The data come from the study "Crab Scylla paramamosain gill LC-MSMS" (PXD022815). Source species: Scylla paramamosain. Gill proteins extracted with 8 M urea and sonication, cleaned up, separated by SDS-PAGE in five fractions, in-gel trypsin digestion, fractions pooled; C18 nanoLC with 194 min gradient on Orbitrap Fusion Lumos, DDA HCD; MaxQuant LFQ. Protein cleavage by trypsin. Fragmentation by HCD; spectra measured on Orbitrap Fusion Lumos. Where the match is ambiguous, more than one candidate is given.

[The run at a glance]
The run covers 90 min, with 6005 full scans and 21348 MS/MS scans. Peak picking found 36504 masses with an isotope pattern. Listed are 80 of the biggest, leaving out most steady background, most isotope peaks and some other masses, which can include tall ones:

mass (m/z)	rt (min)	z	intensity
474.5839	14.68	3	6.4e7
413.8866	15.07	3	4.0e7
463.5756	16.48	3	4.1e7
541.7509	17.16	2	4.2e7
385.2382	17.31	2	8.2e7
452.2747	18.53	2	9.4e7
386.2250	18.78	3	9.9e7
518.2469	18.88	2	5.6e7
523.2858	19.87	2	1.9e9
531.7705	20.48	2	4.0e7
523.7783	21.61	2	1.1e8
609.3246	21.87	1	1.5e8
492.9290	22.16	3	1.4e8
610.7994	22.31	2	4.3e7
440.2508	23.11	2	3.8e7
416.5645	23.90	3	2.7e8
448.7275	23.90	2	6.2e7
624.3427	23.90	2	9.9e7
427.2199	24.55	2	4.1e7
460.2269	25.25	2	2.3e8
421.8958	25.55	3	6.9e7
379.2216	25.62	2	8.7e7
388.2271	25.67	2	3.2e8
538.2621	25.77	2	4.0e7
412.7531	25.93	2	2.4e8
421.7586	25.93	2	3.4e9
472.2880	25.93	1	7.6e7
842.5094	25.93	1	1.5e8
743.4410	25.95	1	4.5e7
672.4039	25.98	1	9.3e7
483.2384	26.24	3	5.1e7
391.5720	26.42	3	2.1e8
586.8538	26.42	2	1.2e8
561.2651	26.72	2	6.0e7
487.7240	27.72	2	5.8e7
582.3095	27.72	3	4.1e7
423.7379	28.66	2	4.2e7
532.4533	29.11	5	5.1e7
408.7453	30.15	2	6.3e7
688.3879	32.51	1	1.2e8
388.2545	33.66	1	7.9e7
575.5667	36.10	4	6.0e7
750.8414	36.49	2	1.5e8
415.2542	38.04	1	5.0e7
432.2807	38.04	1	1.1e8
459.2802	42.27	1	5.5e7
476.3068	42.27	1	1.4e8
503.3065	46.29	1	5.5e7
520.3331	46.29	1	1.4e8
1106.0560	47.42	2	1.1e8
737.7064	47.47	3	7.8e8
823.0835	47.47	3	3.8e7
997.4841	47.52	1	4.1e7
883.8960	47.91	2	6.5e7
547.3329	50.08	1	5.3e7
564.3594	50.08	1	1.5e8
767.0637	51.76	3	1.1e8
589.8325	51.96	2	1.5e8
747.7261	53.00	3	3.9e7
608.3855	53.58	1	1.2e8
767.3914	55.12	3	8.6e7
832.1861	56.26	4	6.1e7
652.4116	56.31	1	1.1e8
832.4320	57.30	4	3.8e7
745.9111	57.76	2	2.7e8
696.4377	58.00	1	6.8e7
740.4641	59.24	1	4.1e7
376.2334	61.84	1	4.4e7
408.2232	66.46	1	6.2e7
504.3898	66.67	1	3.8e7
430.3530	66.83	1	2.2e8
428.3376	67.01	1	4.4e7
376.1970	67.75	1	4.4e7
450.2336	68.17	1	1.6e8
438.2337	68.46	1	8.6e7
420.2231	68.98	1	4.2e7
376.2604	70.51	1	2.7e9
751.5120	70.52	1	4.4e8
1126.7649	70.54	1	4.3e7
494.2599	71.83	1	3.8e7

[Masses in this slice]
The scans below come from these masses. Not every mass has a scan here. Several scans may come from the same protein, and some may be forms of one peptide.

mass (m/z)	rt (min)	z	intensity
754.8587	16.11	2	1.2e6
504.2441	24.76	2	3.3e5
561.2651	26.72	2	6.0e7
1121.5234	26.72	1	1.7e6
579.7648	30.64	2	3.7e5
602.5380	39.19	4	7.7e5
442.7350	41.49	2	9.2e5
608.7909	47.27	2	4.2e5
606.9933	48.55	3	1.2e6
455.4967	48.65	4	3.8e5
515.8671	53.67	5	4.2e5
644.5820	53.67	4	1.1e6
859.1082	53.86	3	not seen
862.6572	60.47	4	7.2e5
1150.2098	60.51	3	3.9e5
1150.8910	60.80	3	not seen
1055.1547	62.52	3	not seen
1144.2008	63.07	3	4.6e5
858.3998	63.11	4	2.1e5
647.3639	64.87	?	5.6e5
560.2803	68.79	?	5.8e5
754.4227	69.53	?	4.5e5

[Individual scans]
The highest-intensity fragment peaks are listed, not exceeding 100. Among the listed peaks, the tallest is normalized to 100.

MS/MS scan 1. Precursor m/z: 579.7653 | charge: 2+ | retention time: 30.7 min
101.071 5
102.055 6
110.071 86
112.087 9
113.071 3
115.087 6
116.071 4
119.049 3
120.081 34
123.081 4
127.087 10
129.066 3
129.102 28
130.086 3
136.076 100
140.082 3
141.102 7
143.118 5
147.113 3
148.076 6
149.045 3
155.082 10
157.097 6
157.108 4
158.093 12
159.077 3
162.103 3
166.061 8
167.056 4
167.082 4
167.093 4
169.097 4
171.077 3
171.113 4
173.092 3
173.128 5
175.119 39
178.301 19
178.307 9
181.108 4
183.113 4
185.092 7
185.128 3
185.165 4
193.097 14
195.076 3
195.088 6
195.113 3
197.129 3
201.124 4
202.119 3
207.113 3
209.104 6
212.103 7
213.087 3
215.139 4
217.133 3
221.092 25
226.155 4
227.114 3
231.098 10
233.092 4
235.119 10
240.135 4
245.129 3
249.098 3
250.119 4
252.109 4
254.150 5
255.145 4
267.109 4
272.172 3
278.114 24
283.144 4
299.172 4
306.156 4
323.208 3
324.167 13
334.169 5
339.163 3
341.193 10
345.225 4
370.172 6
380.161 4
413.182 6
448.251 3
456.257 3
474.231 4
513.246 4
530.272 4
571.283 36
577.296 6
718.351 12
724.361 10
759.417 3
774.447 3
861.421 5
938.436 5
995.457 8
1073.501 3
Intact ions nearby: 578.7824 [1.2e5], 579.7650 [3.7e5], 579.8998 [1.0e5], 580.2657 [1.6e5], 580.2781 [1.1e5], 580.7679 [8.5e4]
Interpreted peaks: y2 +PD = 231.10, y4 +SR = 474.23, y5 +P = 571.28, y6 +F = 718.35, y8 +GY = 938.44, y9 +G = 995.46, b2 +YG = 221.09, b3 +G = 278.11, b9²⁺ = 513.25, y2-H2O = 213.09, y3-NH3 = 370.17, a2 = 193.10, a3 = 250.12, int PSR = 341.19, imm R-NH3 = 112.09, imm F = 120.08, imm Y = 136.08
Candidate: YGGYFPSRPD
Match confidence: confident

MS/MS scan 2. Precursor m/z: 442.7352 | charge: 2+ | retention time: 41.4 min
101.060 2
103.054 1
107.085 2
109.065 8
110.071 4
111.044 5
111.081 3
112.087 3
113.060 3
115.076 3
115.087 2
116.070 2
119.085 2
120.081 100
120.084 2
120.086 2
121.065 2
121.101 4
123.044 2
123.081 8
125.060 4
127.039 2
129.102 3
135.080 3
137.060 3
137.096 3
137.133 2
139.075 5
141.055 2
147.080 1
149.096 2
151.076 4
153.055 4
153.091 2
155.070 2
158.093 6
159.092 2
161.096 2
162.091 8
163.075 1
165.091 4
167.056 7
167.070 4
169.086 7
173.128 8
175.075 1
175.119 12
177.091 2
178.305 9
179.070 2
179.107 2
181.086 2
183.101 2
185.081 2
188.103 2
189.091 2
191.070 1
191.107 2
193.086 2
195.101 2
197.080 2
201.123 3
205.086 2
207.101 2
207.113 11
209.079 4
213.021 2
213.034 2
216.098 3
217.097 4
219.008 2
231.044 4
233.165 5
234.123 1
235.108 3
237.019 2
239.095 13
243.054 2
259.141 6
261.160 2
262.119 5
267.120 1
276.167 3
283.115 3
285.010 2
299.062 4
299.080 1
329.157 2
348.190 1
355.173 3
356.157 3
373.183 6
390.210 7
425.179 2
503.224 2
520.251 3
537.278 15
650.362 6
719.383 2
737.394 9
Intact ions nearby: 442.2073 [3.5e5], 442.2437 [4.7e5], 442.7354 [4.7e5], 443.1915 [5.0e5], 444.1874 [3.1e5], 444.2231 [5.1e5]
Interpreted peaks: y1 +R = 175.12, y2 +T = 276.17, y3 +N = 390.21, y4 +F = 537.28, y5 +L = 650.36, y6 +S = 737.39, b2 +FS = 235.11, b3 +L = 348.19, y1-NH3 = 158.09, y2-NH3 = 259.14, y3-NH3 = 373.18, y4-NH3 = 520.25, y6-H2O = 719.38, b2-H2O = 217.10, a2 = 207.11, int SL-CO = 173.13, int NT-CO = 188.10, int SL = 201.12, int NT = 216.10, int LF-CO = 233.17, int FN-CO = 234.12, int LF = 261.16, int FN = 262.12, imm R-NH3 = 112.09, imm F = 120.08
Candidate: FSLFNTR
Match confidence: confident

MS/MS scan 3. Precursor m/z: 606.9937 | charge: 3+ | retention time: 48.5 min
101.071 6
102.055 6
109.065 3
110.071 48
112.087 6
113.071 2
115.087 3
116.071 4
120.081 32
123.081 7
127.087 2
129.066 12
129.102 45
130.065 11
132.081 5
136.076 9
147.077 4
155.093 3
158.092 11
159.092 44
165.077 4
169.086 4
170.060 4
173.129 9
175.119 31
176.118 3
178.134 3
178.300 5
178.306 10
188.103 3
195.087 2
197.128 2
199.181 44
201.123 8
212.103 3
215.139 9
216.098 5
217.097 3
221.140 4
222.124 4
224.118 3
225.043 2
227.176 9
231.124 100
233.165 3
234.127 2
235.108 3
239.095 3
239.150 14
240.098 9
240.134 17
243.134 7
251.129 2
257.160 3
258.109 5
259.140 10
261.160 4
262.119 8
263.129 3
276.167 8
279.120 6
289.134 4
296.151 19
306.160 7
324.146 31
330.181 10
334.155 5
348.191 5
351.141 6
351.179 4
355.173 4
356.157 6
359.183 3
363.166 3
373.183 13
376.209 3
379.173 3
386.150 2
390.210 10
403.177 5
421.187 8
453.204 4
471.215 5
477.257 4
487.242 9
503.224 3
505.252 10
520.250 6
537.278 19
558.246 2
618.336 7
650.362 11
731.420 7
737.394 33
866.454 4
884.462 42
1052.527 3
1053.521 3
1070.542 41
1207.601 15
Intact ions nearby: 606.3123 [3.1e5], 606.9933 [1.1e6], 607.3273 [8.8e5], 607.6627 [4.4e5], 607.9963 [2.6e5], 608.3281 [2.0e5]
Compared with scan 2, this peptide measures about 934.50 Da heavier. Recurring here: scan 2's y1, y2, y3, y4, y5 and y6.
Interpreted peaks: y1 +R = 175.12, y2 +T = 276.17, y3 +N = 390.21, y4 +F = 537.28, y5 +L = 650.36, y6 +S = 737.39, y7 +F = 884.46, y8 +W = 1070.54, y9 +H = 1207.60, b2 +LL = 227.18, y1-NH3 = 158.09, y2-NH3 = 259.14, y3-NH3 = 373.18, y4-NH3 = 520.25, y7-H2O = 866.45, y8-H2O = 1052.53, y8-NH3 = 1053.52, b6-H2O = 731.42, a2 = 199.18, int SL-CO = 173.13, int NT-CO = 188.10, int SL = 201.12, int LE-CO = 215.14, int NT = 216.10, int FS-H2O = 217.10, int LF-CO = 233.17, int FS = 235.11, int EQ-H2O = 240.10, int LE = 243.13, int QK = 257.16, int EQ = 258.11, int LF = 261.16, int FN = 262.12, int HW-CO = 296.15, int WF-CO = 306.16, int HW = 324.15, int FSL-H2O = 330.18, int WF = 334.16, int FSL = 348.19, int FNT = 363.17, int WFS-H2O = 403.18, int WFS = 421.19, int HWF = 471.22, int HWFS = 558.25, imm Q = 101.07, imm E = 102.06, imm H = 110.07, imm R-NH3 = 112.09, imm F = 120.08, imm W = 159.09
Candidate: LLEQKHWFSLFNTR
Match confidence: confident

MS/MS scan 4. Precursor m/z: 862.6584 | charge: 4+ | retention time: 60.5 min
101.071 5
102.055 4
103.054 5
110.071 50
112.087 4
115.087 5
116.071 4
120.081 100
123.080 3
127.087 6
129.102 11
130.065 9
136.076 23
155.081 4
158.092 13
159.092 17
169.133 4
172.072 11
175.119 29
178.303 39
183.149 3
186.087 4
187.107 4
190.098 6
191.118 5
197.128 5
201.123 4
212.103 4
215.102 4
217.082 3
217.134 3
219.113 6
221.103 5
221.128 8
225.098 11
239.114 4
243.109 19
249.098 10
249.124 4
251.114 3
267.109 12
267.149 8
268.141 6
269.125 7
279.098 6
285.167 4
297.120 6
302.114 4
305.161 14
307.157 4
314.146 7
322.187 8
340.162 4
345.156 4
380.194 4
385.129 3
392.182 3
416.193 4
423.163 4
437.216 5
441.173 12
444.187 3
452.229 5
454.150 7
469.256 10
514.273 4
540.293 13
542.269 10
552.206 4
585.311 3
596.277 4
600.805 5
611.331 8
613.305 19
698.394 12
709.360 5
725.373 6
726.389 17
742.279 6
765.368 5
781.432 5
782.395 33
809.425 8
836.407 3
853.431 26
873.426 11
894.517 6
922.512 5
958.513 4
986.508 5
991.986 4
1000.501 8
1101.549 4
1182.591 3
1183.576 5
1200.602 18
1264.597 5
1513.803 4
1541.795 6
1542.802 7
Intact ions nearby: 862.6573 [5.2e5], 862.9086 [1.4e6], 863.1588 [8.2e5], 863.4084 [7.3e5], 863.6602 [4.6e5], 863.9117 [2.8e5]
Interpreted peaks: y1 +R = 175.12, y2 +F = 322.19, y3 +F = 469.26, y4 +A = 540.29, y5 +A = 611.33, y6 +N = 725.37, y7 +G = 782.40, y8 +A = 853.43, y9 +F = 1000.50, y10 +T = 1101.55, b2 +QR = 285.17, b4 +QE = 542.27, b5 +A = 613.31, b5²⁺ = 307.16, b6 +L = 726.39, b7 +M(ox) = 873.43, b7²⁺ = 437.22, b8 +L = 986.51, b10 +YD = 1264.60, y1-NH3 = 158.09, y2-NH3 = 305.16, y3-NH3 = 452.23, y7-NH3 = 765.37, y8-NH3 = 836.41, b2-NH3 = 268.14, b5-NH3 = 596.28, b6-NH3 = 709.36, b7-CH4SO = 809.43, b8-CH4SO = 922.51, b10-CH4SO = 1200.60, b13-CH4SO = 1541.80, a1 = 101.07, a4 = 514.27, a5 = 585.31, a6 = 698.39, a8 = 958.51, int GN = 172.07, int NA = 186.09, int DV-CO = 187.11, int FA-CO = 191.12, int DV = 215.10, int TD = 217.08, int FA = 219.11, int TF-CO = 221.13, int HS = 225.10, int EH-CO = 239.11, int AGN = 243.11, int EH-H2O = 249.10, int TF = 249.12, int EH = 267.11, int YD = 279.10, int DW = 302.11, int AGNA = 314.15, int LEH = 380.19, int LYD = 392.18, int HSTD = 441.17, imm E = 102.06, imm H = 110.07, imm R-NH3 = 112.09, imm F = 120.08, imm Y = 136.08, imm W = 159.09, b13-CH4SO isotope = 1542.80
Candidate: QRQEALM(ox)LYDVLEHSTDWDTFAGNAAFFR
Match confidence: confident

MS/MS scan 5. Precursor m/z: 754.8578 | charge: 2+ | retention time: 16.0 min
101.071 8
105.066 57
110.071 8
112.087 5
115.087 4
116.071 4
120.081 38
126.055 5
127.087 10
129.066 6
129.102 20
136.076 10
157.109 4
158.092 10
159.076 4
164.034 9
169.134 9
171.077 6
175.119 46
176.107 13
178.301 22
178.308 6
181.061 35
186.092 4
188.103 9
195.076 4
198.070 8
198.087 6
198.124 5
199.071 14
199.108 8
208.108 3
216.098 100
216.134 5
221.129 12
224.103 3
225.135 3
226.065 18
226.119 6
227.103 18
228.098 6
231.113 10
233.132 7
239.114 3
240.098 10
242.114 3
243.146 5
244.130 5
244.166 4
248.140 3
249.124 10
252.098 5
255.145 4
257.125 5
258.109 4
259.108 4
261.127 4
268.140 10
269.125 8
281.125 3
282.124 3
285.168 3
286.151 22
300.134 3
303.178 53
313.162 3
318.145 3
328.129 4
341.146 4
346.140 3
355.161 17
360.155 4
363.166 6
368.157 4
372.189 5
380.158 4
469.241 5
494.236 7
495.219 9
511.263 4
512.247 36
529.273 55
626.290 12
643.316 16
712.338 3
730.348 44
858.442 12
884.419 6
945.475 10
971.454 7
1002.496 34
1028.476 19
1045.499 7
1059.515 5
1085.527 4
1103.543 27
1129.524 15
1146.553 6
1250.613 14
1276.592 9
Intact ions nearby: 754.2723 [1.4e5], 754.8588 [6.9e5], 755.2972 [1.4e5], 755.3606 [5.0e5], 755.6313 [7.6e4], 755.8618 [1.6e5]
Interpreted peaks: no assignments
Candidate: unidentified

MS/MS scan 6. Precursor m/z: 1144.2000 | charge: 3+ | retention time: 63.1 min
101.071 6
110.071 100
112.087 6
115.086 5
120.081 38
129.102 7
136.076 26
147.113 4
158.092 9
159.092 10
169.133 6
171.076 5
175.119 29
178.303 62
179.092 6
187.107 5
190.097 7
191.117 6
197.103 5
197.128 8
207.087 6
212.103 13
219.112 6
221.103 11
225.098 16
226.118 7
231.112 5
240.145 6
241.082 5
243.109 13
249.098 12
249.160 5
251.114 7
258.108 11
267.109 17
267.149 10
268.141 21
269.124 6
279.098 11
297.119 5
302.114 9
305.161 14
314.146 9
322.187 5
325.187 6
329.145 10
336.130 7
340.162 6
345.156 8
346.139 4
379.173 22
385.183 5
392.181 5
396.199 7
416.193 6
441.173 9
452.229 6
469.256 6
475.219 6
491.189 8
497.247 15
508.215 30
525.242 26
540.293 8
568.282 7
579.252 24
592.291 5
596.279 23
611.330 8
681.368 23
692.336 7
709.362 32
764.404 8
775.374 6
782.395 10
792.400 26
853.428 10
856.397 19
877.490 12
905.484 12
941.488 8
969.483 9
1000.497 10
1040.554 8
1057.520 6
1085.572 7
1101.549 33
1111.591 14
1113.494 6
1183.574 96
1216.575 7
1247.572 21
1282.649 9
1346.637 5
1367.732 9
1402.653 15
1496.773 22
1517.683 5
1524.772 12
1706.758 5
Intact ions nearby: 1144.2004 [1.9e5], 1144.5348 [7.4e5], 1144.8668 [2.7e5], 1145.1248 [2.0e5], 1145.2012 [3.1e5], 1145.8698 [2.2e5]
Relative to scan 4, this peptide measures about 17.03 Da lighter. Recurring here: that scan's y2, y3, y4, y5, y7, y8, y9 and y10. Moved by the same mass: that scan's b2 to 268.14, b4 to 525.24, b5 to 596.28, b6 to 709.36, b7 to 856.40.
Interpreted peaks: y1 +R = 175.12, y2 +F = 322.19, y3 +F = 469.26, y4 +A = 540.29, y5 +A = 611.33, y7 +GN = 782.40, y8 +A = 853.43, y9 +F = 1000.50, y10 +T = 1101.55, y11 +D = 1216.58, y12 +W = 1402.65, y13 +D = 1517.68, b2 +(pyro)-QR = 268.14, b3 +Q = 396.20, b4 +E = 525.24, b5 +A = 596.28, b6 +L = 709.36, b7 +M(ox) = 856.40, b8 +L = 969.48, b10 +YD = 1247.57, b11 +V = 1346.64, y1-NH3 = 158.09, y2-NH3 = 305.16, y3-NH3 = 452.23, b2-NH3 = 251.11, b3-NH3 = 379.17, b4-NH3 = 508.22, b5-NH3 = 579.25, b6-NH3 = 692.34, b7-CH4SO = 792.40, b8-CH4SO = 905.48, b10-CH4SO = 1183.57, b11-CH4SO = 1282.65, b13-CH4SO = 1524.77, a2 = 240.15, a4 = 497.25, a5 = 568.28, a6 = 681.37, a8 = 941.49, int FA-CO = 191.12, int HS-CO = 197.10, int HS-H2O = 207.09, int FA = 219.11, int HS = 225.10, int AGN = 243.11, int EH-H2O = 249.10, int QE = 258.11, int EH = 267.11, int YD = 279.10, int DW = 302.11, int AGNA = 314.15, int QEA = 329.15, int LYD = 392.18, int HSTD = 441.17, imm Q = 101.07, imm H = 110.07, imm R-NH3 = 112.09, imm F = 120.08, imm Y = 136.08, imm W = 159.09
Candidate: (pyro)-QRQEALM(ox)LYDVLEHSTDWDTFAGNAAFFR
Match confidence: confident

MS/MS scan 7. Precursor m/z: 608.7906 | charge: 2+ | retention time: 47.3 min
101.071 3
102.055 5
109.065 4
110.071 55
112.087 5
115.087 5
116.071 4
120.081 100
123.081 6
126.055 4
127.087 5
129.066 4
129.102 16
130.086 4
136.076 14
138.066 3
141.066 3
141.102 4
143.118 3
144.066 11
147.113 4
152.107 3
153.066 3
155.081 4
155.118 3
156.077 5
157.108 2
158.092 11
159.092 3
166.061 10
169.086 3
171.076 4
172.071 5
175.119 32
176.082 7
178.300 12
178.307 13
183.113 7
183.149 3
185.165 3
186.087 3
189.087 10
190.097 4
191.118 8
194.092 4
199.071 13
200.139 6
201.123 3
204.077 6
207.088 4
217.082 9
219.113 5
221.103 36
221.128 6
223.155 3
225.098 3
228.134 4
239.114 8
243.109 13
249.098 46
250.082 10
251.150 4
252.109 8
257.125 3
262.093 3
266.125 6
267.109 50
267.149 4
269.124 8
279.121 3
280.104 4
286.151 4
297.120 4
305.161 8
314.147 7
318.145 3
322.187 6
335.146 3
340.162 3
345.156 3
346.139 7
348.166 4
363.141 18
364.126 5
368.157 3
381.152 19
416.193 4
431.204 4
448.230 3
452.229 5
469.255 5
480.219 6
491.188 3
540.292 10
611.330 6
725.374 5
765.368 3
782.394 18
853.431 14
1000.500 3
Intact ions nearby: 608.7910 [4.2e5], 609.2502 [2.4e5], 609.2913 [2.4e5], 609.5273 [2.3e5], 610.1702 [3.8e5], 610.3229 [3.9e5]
Compared with scan 4, the neutral mass is about 2231.04 Da lighter. Recurring here: that scan's y2, y3, y4, y5, y6, y7, y8 and y9.
Interpreted peaks: y1 +R = 175.12, y2 +F = 322.19, y3 +F = 469.26, y4 +A = 540.29, y5 +A = 611.33, y6 +N = 725.37, y7 +G = 782.39, y8 +A = 853.43, y9 +F = 1000.50, b2 +DT = 217.08, y1-H2O = 157.11, y1-NH3 = 158.09, y2-NH3 = 305.16, y3-NH3 = 452.23, y7-NH3 = 765.37, b2-H2O = 199.07, b3-H2O = 346.14, a2 = 189.09, int AGN = 243.11, int NAA = 257.13, int AGNA = 314.15, imm R-NH3 = 112.09, imm F = 120.08
Candidate: DTFAGNAAFFR
Match confidence: confident

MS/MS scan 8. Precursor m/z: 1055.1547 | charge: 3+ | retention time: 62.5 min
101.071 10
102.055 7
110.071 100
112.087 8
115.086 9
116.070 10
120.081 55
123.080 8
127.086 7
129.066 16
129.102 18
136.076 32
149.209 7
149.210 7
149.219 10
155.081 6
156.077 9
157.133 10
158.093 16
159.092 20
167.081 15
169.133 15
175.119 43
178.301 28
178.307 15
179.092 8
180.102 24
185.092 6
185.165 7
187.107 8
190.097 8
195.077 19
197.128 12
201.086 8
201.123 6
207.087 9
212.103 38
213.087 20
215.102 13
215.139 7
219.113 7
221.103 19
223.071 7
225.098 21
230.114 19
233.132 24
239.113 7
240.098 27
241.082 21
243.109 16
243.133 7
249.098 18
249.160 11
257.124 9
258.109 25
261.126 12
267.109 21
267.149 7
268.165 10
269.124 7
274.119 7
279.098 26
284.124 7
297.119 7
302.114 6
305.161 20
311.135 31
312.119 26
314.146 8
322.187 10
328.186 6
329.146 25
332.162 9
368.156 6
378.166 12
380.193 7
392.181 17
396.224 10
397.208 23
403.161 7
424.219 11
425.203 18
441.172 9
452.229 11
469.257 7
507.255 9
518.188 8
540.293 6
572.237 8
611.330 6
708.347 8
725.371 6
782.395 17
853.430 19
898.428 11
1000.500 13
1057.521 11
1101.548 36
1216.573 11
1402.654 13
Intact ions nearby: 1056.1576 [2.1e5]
Relative to scan 4, the neutral mass is about 284.16 Da lighter. Recurring here: that scan's y3, y4, y5, y6, y7, y8, y9 and y10. Shifted by that mass: scan 4's b4 to 258.11 (b2 here), b5 to 329.15 (b3 here).
Interpreted peaks: y1 +R = 175.12, y2 +F = 322.19, y3 +F = 469.26, y4 +A = 540.29, y5 +A = 611.33, y6 +N = 725.37, y7 +G = 782.40, y8 +A = 853.43, y9 +F = 1000.50, y10 +T = 1101.55, y11 +D = 1216.57, y12 +W = 1402.65, b2 +QE = 258.11, b3 +A = 329.15, y1-NH3 = 158.09, y2-NH3 = 305.16, y3-NH3 = 452.23, y6-NH3 = 708.35, b2-H2O = 240.10, b2-NH3 = 241.08, b3-H2O = 311.14, b3-NH3 = 312.12, b4-H2O = 424.22, b4-NH3 = 425.20, b5-NH3 = 572.24, a1 = 101.07, a2 = 230.11, int AG = 129.07, int DV-CO = 187.11, int EA = 201.09, int HS-H2O = 207.09, int DV = 215.10, int LE-CO = 215.14, int FA = 219.11, int HS = 225.10, int LM(ox)-CO = 233.13, int EH-CO = 239.11, int AGN = 243.11, int LE = 243.13, int EH-H2O = 249.10, int NAA = 257.12, int LM(ox) = 261.13, int EH = 267.11, int DW-CO = 274.12, int YD = 279.10, int DW = 302.11, int AGNA = 314.15, int DVL = 328.19, int ALM(ox) = 332.16, int YDV = 378.17, int LEH = 380.19, int LYD = 392.18, int TDW = 403.16, int HSTD = 441.17, int TDWD = 518.19, imm E = 102.06, imm H = 110.07, imm R-NH3 = 112.09, imm F = 120.08, imm Y = 136.08, imm W = 159.09
Candidate: QEALM(ox)LYDVLEHSTDWDTFAGNAAFFR
Match confidence: confident

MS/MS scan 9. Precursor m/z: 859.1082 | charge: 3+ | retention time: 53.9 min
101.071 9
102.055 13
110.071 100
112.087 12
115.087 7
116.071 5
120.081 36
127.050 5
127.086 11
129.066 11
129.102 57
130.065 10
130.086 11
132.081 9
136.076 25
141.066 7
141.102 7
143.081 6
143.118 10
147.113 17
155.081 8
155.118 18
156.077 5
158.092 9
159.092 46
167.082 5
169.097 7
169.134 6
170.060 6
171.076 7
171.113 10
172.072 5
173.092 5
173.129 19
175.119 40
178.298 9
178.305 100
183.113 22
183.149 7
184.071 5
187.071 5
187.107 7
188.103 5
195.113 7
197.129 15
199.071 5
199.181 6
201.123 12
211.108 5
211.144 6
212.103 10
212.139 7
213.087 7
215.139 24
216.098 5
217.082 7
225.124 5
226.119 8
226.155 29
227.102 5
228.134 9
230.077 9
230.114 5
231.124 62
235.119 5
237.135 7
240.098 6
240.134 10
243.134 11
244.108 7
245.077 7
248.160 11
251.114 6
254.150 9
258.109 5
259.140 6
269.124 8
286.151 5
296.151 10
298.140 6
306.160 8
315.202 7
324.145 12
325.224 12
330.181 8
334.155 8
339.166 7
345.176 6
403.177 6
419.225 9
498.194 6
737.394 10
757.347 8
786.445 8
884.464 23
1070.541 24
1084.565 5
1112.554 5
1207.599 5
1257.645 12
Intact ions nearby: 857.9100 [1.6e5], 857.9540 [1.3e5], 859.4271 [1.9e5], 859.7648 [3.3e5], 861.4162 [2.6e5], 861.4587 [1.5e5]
Relative to scan 3, the neutral mass is about 756.34 Da heavier. Shared peaks include that scan's y1, y6, y7, y8 and y9.
Interpreted peaks: y1 +R = 175.12, y6 = 737.39, y7 +F = 884.46, y8 +W = 1070.54, y9 +H = 1207.60, b2 +EL = 243.13, b6 = 757.35, b9 +LLE = 1112.55, y1-NH3 = 158.09, y2-NH3 = 259.14, b2-H2O = 225.12, b3-H2O = 339.17, a1 = 102.06, a2 = 215.14, a9 = 1084.57, imm Q = 101.07, imm H = 110.07, imm R-NH3 = 112.09, imm F = 120.08, imm W = 159.09
Candidate: ELNDERLLEQKHWFSLFNTR
Match confidence: fairly confident

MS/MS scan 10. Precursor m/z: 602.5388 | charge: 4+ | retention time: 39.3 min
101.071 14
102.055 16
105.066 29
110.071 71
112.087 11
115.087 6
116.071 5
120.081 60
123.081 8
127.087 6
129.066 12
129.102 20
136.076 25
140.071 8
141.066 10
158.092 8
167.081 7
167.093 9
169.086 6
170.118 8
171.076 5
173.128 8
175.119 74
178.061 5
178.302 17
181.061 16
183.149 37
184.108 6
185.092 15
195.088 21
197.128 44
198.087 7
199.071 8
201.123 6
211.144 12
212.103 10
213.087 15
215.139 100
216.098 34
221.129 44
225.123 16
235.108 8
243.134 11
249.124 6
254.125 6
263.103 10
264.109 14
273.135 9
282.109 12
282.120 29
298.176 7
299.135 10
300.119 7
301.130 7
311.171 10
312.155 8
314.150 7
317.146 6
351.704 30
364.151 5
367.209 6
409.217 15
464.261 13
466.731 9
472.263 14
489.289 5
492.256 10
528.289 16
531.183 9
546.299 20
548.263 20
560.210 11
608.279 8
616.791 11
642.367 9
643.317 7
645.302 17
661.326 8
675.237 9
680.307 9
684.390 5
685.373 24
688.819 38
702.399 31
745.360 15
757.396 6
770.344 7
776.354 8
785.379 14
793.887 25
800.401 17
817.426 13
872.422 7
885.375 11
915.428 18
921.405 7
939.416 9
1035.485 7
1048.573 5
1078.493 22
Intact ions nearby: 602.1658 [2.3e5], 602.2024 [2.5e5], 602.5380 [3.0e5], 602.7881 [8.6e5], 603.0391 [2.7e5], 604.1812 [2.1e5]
Interpreted peaks: y1 +R = 175.12, y4 +SAR = 489.29, y7 +GGV = 702.40, y7²⁺ = 351.70, y8 +D = 817.43, y8²⁺ = 409.22, y9²⁺ +D = 466.73, y10²⁺ +Y = 548.26, y11²⁺ +H = 616.79, y12²⁺ +G = 645.30, y13²⁺ +S = 688.82, y14²⁺ +L = 745.36, y15²⁺ +P = 793.89, b2 +EL = 243.13, y1-NH3 = 158.09, y4-NH3 = 472.26, y7-H2O = 684.39, y7-NH3 = 685.37, y8-NH3 = 800.40, y9-NH3 = 915.43, y10-NH3 = 1078.49, y11-NH3²⁺ = 608.28, y13-NH3²⁺ = 680.31, y15-NH3²⁺ = 785.38, b2-H2O = 225.12, b3-H2O = 312.16, a1 = 102.06, a2 = 215.14, int GH-CO = 167.09, int LS-CO = 173.13, int PL-CO = 183.15, int DP-CO = 185.09, int GH = 195.09, int SQ-H2O = 198.09, int LS = 201.12, int PL = 211.14, int DP = 213.09, int SQ = 216.10, int TF-CO = 221.13, int FD-CO = 235.11, int TF = 249.12, int FD = 263.10, int SGH-H2O = 264.11, int HY-CO = 273.14, int SGH = 282.12, int PLS = 298.18, int SQT-H2O = 299.14, int HY = 301.13, int SQT = 317.15, int TFD = 364.15, int PLSGH = 492.26, int HYDD = 531.18, imm Q = 101.07, imm H = 110.07, imm R-NH3 = 112.09, imm F = 120.08, imm Y = 136.08
Candidate: ELSQTFDPLSGHYDDGGVSARR
Match confidence: confident

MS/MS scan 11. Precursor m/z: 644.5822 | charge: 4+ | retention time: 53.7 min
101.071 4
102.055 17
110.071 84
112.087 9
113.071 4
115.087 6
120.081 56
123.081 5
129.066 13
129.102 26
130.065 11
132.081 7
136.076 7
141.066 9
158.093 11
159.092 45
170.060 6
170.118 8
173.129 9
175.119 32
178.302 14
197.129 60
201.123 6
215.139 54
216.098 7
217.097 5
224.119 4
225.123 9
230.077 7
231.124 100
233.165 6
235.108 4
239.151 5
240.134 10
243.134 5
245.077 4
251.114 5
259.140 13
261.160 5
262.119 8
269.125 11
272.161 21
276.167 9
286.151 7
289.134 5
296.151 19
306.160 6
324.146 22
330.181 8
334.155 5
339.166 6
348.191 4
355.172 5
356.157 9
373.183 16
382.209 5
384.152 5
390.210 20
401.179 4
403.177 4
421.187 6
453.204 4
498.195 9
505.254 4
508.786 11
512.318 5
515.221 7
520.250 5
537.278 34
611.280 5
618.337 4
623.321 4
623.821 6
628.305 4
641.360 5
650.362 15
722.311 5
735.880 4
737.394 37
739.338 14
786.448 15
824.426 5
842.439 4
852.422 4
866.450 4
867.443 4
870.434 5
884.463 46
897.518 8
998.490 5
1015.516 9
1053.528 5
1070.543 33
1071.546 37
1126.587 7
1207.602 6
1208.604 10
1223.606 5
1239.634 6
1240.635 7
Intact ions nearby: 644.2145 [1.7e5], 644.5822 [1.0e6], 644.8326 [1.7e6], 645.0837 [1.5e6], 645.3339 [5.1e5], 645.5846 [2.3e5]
The same neutral mass as scan 9, in a different charge state and at about the same time. Recurring here: scan 9's b2, y1, y6, y7, y8 and y9.
Interpreted peaks: y1 +R = 175.12, y2 +T = 276.17, y3 +N = 390.21, y4 +F = 537.28, y5 +L = 650.36, y6 +S = 737.39, y7 +F = 884.46, y8 +W = 1070.54, y9 +H = 1207.60, b2 +EL = 243.13, b7 = 870.43, y1-NH3 = 158.09, y2-NH3 = 259.14, y3-NH3 = 373.18, y4-NH3 = 520.25, y7-H2O = 866.45, y7-NH3 = 867.44, b2-H2O = 225.12, b3-H2O = 339.17, b6-H2O = 739.34, b7-H2O = 852.42, a1 = 102.06, a2 = 215.14, a7 = 842.44, int SL-CO = 173.13, int SL = 201.12, int NT = 216.10, int FS-H2O = 217.10, int ND = 230.08, int LF-CO = 233.17, int FS = 235.11, int DE = 245.08, int LF = 261.16, int FN = 262.12, int ER = 286.15, int HW-CO = 296.15, int WF-CO = 306.16, int HW = 324.15, int FSL-H2O = 330.18, int WF = 334.16, int FSL = 348.19, int DER = 401.18, int WFS-H2O = 403.18, int WFS = 421.19, int ERLL = 512.32, int NDER = 515.22, imm Q = 101.07, imm H = 110.07, imm R-NH3 = 112.09, imm F = 120.08, imm W = 159.09, y8 isotope = 1071.55
Candidate: ELNDERLLEQKHWFSLFNTR
Match confidence: confident

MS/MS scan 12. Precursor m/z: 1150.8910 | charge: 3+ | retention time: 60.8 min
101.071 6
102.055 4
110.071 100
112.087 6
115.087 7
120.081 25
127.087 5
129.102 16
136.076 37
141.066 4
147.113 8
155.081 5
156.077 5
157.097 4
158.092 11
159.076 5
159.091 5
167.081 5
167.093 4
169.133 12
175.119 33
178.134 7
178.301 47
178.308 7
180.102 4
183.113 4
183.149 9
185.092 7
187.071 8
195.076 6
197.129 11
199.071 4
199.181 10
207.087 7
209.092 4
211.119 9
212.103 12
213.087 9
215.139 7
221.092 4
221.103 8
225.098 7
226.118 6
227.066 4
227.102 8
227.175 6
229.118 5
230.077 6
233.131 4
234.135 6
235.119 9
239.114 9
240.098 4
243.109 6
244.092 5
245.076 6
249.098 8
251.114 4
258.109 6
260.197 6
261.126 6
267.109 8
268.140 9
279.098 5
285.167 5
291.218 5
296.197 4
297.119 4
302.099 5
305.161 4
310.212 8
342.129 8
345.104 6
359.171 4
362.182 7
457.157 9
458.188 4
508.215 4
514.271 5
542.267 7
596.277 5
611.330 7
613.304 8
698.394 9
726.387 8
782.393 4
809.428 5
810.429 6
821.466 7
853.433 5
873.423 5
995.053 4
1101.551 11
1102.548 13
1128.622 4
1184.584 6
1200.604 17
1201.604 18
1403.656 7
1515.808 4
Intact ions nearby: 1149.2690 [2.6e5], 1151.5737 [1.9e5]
Interpreted peaks: y1 +R = 175.12, y5 = 611.33, y7 +GN = 782.39, y8 +A = 853.43, y10 +TF = 1101.55, b2 +QR = 285.17, b4 +QE = 542.27, b5 +A = 613.30, b6 +L = 726.39, b7 +M(ox) = 873.42, y1-NH3 = 158.09, y2-NH3 = 305.16, b2-NH3 = 268.14, b5-NH3 = 596.28, b7-CH4SO = 809.43, b10-CH4SO = 1200.60, a1 = 101.07, a4 = 514.27, a6 = 698.39, int AGN = 243.11, imm E = 102.06, imm H = 110.07, imm R-NH3 = 112.09, imm F = 120.08, imm Y = 136.08, imm W = 159.09, b7-CH4SO isotope = 810.43, y10 isotope = 1102.55, b10-CH4SO isotope = 1201.60
Candidate: QRQEALM(ox)LYDVLEHSTDWDTFAGNAAFFR isolated at M+3
Match confidence: fairly confident

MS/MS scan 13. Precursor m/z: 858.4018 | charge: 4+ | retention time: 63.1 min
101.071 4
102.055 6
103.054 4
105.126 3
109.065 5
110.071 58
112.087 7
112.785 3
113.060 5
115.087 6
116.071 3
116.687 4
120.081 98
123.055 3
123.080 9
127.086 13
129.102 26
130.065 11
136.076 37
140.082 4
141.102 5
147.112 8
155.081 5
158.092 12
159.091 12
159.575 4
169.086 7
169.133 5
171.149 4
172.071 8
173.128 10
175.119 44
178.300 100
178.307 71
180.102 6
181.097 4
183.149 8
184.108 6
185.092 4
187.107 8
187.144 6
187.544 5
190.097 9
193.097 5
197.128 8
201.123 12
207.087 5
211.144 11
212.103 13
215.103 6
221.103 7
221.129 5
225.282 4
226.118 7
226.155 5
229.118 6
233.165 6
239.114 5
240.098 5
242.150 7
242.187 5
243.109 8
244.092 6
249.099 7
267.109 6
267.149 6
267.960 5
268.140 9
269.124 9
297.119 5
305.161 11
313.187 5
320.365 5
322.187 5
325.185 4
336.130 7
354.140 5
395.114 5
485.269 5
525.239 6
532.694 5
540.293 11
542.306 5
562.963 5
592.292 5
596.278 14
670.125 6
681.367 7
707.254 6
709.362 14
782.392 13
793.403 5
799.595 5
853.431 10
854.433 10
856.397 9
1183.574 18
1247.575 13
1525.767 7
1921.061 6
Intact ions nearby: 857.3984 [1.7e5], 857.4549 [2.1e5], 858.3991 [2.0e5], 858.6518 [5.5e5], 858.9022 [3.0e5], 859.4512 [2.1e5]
The same neutral mass as scan 6, in a different charge state and at about the same time. The peaks in common include scan 6's b6, b7, b10, y1, y2, y4, y7 and y8.
Interpreted peaks: y1 +R = 175.12, y2 +F = 322.19, y4 +AF = 540.29, y7 +GNA = 782.39, y8 +A = 853.43, b2 +(pyro)-QR = 268.14, b4 +QE = 525.24, b5 +A = 596.28, b6 +L = 709.36, b7 +M(ox) = 856.40, b10 +LYD = 1247.58, y1-NH3 = 158.09, y2-NH3 = 305.16, b10-CH4SO = 1183.57, a6 = 681.37, int AGN = 243.11, int EHS-H2O = 336.13, int EHS = 354.14, imm Q = 101.07, imm E = 102.06, imm H = 110.07, imm R-NH3 = 112.09, imm F = 120.08, imm Y = 136.08, imm W = 159.09, y8 isotope = 854.43
Candidate: (pyro)-QRQEALM(ox)LYDVLEHSTDWDTFAGNAAFFR
Match confidence: fairly confident

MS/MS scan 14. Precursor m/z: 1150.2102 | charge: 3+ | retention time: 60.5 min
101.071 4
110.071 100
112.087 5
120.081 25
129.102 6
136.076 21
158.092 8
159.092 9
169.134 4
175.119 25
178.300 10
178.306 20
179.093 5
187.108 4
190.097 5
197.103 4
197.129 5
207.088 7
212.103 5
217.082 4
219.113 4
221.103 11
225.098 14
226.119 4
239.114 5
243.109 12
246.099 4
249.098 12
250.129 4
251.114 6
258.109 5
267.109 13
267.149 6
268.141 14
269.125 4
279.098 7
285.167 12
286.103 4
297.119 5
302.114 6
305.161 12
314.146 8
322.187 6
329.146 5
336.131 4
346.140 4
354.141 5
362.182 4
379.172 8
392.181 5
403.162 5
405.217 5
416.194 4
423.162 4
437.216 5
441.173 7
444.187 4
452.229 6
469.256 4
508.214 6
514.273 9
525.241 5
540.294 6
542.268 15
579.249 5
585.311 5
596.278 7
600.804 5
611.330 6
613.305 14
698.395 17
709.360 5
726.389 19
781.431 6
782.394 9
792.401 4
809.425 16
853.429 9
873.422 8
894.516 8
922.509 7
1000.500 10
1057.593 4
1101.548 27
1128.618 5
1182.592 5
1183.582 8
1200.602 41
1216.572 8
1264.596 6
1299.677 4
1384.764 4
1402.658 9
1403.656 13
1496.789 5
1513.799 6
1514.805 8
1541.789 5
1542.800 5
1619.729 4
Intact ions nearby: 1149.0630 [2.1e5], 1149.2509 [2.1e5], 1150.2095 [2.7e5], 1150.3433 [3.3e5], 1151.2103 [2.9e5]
Interpreted peaks: y1 +R = 175.12, y2 +F = 322.19, y3 +F = 469.26, y4 +A = 540.29, y5 +A = 611.33, y7 +GN = 782.39, y8 +A = 853.43, y9 +F = 1000.50, y10 +T = 1101.55, y11 +D = 1216.57, y12 +W = 1402.66, b2 +QR = 285.17, b4 +QE = 542.27, b5 +A = 613.31, b6 +L = 726.39, b7 +M(ox) = 873.42, b7²⁺ = 437.22, b10 +LYD = 1264.60, y1-NH3 = 158.09, y2-NH3 = 305.16, y3-NH3 = 452.23, b2-NH3 = 268.14, b4-NH3 = 525.24, b5-NH3 = 596.28, b6-NH3 = 709.36, b7-CH4SO = 809.43, b8-CH4SO = 922.51, b10-CH4SO = 1200.60, b11-CH4SO = 1299.68, b13-CH4SO = 1541.79, a1 = 101.07, a4 = 514.27, a5 = 585.31, a6 = 698.40, int HS-CO = 197.10, int HS-H2O = 207.09, int TD = 217.08, int FA = 219.11, int HS = 225.10, int EH-CO = 239.11, int AGN = 243.11, int EH-H2O = 249.10, int QE = 258.11, int EH = 267.11, int YD = 279.10, int DW = 302.11, int AGNA = 314.15, int QEA = 329.15, int EHS-H2O = 336.13, int EHS = 354.14, int LYD = 392.18, int TDW = 403.16, int HSTD = 441.17, imm H = 110.07, imm R-NH3 = 112.09, imm F = 120.08, imm Y = 136.08, imm W = 159.09, y12 isotope = 1403.66, b13-CH4SO isotope = 1542.80
Candidate: QRQEALM(ox)LYDVLEHSTDWDTFAGNAAFFR isolated at M+1
Match confidence: confident

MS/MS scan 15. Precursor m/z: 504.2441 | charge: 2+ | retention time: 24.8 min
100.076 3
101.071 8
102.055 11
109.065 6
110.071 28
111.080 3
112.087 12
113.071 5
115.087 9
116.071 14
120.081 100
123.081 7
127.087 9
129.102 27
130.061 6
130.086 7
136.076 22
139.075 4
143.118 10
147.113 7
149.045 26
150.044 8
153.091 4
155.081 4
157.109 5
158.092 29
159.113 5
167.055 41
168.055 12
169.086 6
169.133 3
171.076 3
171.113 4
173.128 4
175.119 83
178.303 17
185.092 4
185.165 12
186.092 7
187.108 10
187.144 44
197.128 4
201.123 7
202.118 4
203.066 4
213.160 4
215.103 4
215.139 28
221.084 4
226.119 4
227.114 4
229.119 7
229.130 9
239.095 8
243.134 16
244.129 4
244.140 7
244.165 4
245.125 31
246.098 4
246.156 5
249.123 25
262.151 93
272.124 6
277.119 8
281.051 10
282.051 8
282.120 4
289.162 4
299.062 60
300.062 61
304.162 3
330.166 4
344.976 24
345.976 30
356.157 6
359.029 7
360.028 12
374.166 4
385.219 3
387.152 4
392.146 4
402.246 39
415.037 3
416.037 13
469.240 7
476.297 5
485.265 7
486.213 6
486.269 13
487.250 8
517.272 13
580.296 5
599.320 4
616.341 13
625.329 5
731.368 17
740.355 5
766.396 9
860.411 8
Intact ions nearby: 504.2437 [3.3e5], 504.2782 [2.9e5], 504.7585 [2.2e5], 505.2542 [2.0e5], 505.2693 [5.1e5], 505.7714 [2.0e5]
Interpreted peaks: y1 +R = 175.12, y2 +A = 246.16, y4 +GV = 402.25, y5 +D = 517.27, y6 +V = 616.34, y7 +D = 731.37, y8 +E = 860.41, b2 +FE = 277.12, b3 +D = 392.15, y1-H2O = 157.11, y1-NH3 = 158.09, y2-NH3 = 229.13, y4-NH3 = 385.22, y6-NH3 = 599.32, a2 = 249.12, int VDG = 272.12, int DVDG = 387.15, imm E = 102.06, imm R-NH3 = 112.09, imm F = 120.08
Candidate: FEDVDGVAR
Match confidence: confident

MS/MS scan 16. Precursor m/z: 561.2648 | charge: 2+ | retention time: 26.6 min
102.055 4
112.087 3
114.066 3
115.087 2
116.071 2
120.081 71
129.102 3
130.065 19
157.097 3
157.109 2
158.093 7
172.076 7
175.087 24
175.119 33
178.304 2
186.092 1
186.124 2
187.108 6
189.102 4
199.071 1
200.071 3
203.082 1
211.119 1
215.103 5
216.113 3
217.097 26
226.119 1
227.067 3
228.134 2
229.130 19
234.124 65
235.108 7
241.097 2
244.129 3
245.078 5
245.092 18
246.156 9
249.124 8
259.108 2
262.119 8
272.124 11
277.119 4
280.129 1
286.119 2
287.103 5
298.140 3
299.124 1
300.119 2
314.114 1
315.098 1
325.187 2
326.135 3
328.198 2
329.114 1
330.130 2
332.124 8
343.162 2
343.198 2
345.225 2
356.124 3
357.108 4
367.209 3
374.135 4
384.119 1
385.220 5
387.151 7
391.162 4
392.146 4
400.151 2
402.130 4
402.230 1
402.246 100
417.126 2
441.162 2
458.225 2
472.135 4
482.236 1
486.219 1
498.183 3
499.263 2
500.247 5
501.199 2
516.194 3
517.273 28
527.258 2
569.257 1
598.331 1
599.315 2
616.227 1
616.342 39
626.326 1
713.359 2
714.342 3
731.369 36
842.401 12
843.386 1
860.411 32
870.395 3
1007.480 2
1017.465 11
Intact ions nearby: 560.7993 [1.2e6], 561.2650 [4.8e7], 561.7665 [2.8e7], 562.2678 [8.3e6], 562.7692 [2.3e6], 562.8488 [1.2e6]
Against scan 15, this peptide measures about 114.04 Da heavier. Shared peaks include scan 15's y1, y2, y4, y5, y6, y7 and y8. Shifted by that mass: that scan's b2 to 391.16 (b3 here).
Interpreted peaks: y1 +R = 175.12, y2 +A = 246.16, y3 +V = 345.23, y4 +G = 402.25, y5 +D = 517.27, y6 +V = 616.34, y7 +D = 731.37, y8 +E = 860.41, y9 +F = 1007.48, b2 +NF = 262.12, b3 +E = 391.16, y1-H2O = 157.11, y1-NH3 = 158.09, y2-NH3 = 229.13, y3-NH3 = 328.20, y4-NH3 = 385.22, y5-H2O = 499.26, y5-NH3 = 500.25, y6-H2O = 598.33, y6-NH3 = 599.32, y7-H2O = 713.36, y7-NH3 = 714.34, y8-H2O = 842.40, y8-NH3 = 843.39, b2-NH3 = 245.09, b3-NH3 = 374.14, a2 = 234.12, int GV-CO = 129.10, int GV = 157.10, int DV-CO = 187.11, int DV = 215.10, int ED-H2O = 227.07, int GVA = 228.13, int ED = 245.08, int FE-CO = 249.12, int FE-H2O = 259.11, int VDG = 272.12, int FE = 277.12, int DVD = 330.13, int DGVA = 343.16, int DVDG = 387.15, int FED = 392.15, imm E = 102.06, imm R-NH3 = 112.09, imm F = 120.08
Candidate: NFEDVDGVAR
Match confidence: confident

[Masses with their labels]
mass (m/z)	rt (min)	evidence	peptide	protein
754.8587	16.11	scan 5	unlabelled	-
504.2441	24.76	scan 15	FEDVDGVAR	Hemocyanin subunit 1 (A0A0U1ZVT9)
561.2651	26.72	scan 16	NFEDVDGVAR	Hemocyanin subunit 1 (A0A0U1ZVT9)
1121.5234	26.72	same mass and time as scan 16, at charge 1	NFEDVDGVAR	Hemocyanin subunit 1 (A0A0U1ZVT9)
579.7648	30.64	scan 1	YGGYFPSRPD	Hemocyanin subunit 1 (A0A0U1ZVT9)
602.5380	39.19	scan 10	ELSQTFDPLSGHYDDGGVSARR	Hemocyanin subunit 1 (A0A0U1ZVT9)
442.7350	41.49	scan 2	FSLFNTR	Hemocyanin subunit 1 (A0A0U1ZVT9)
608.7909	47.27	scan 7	DTFAGNAAFFR	Hemocyanin subunit 1 (A0A0U1ZVT9)
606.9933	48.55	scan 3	LLEQKHWFSLFNTR	Hemocyanin subunit 1 (A0A0U1ZVT9)
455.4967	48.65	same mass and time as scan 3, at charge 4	LLEQKHWFSLFNTR	Hemocyanin subunit 1 (A0A0U1ZVT9)
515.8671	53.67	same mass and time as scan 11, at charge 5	ELNDERLLEQKHWFSLFNTR	Hemocyanin subunit 1 (A0A0U1ZVT9)
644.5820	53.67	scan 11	ELNDERLLEQKHWFSLFNTR	Hemocyanin subunit 1 (A0A0U1ZVT9)
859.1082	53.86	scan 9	ELNDERLLEQKHWFSLFNTR	Hemocyanin subunit 1 (A0A0U1ZVT9)
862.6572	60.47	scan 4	QRQEALM(ox)LYDVLEHSTDWDTFAGNAAFFR	Hemocyanin subunit 1 (A0A0U1ZVT9)
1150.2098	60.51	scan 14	QRQEALM(ox)LYDVLEHSTDWDTFAGNAAFFR isolated at M+1	Hemocyanin subunit 1 (A0A0U1ZVT9)
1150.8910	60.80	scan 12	QRQEALM(ox)LYDVLEHSTDWDTFAGNAAFFR isolated at M+3	Hemocyanin subunit 1 (A0A0U1ZVT9)
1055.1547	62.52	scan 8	QEALM(ox)LYDVLEHSTDWDTFAGNAAFFR	Hemocyanin subunit 1 (A0A0U1ZVT9)
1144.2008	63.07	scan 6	(pyro)-QRQEALM(ox)LYDVLEHSTDWDTFAGNAAFFR	Hemocyanin subunit 1 (A0A0U1ZVT9)
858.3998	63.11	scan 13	(pyro)-QRQEALM(ox)LYDVLEHSTDWDTFAGNAAFFR	Hemocyanin subunit 1 (A0A0U1ZVT9)
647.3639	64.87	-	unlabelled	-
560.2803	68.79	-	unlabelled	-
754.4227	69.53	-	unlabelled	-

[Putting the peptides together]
- Scans 1, 2, 3, 4, 6, 7, 8, 9, 10, 11, 12, 13, 14, 15 and 16: 10 peptides of Hemocyanin subunit 1 (A0A0U1ZVT9). These scans cover residues 56-77, 81-129, 287-296 and 299-308 of its 676 residues.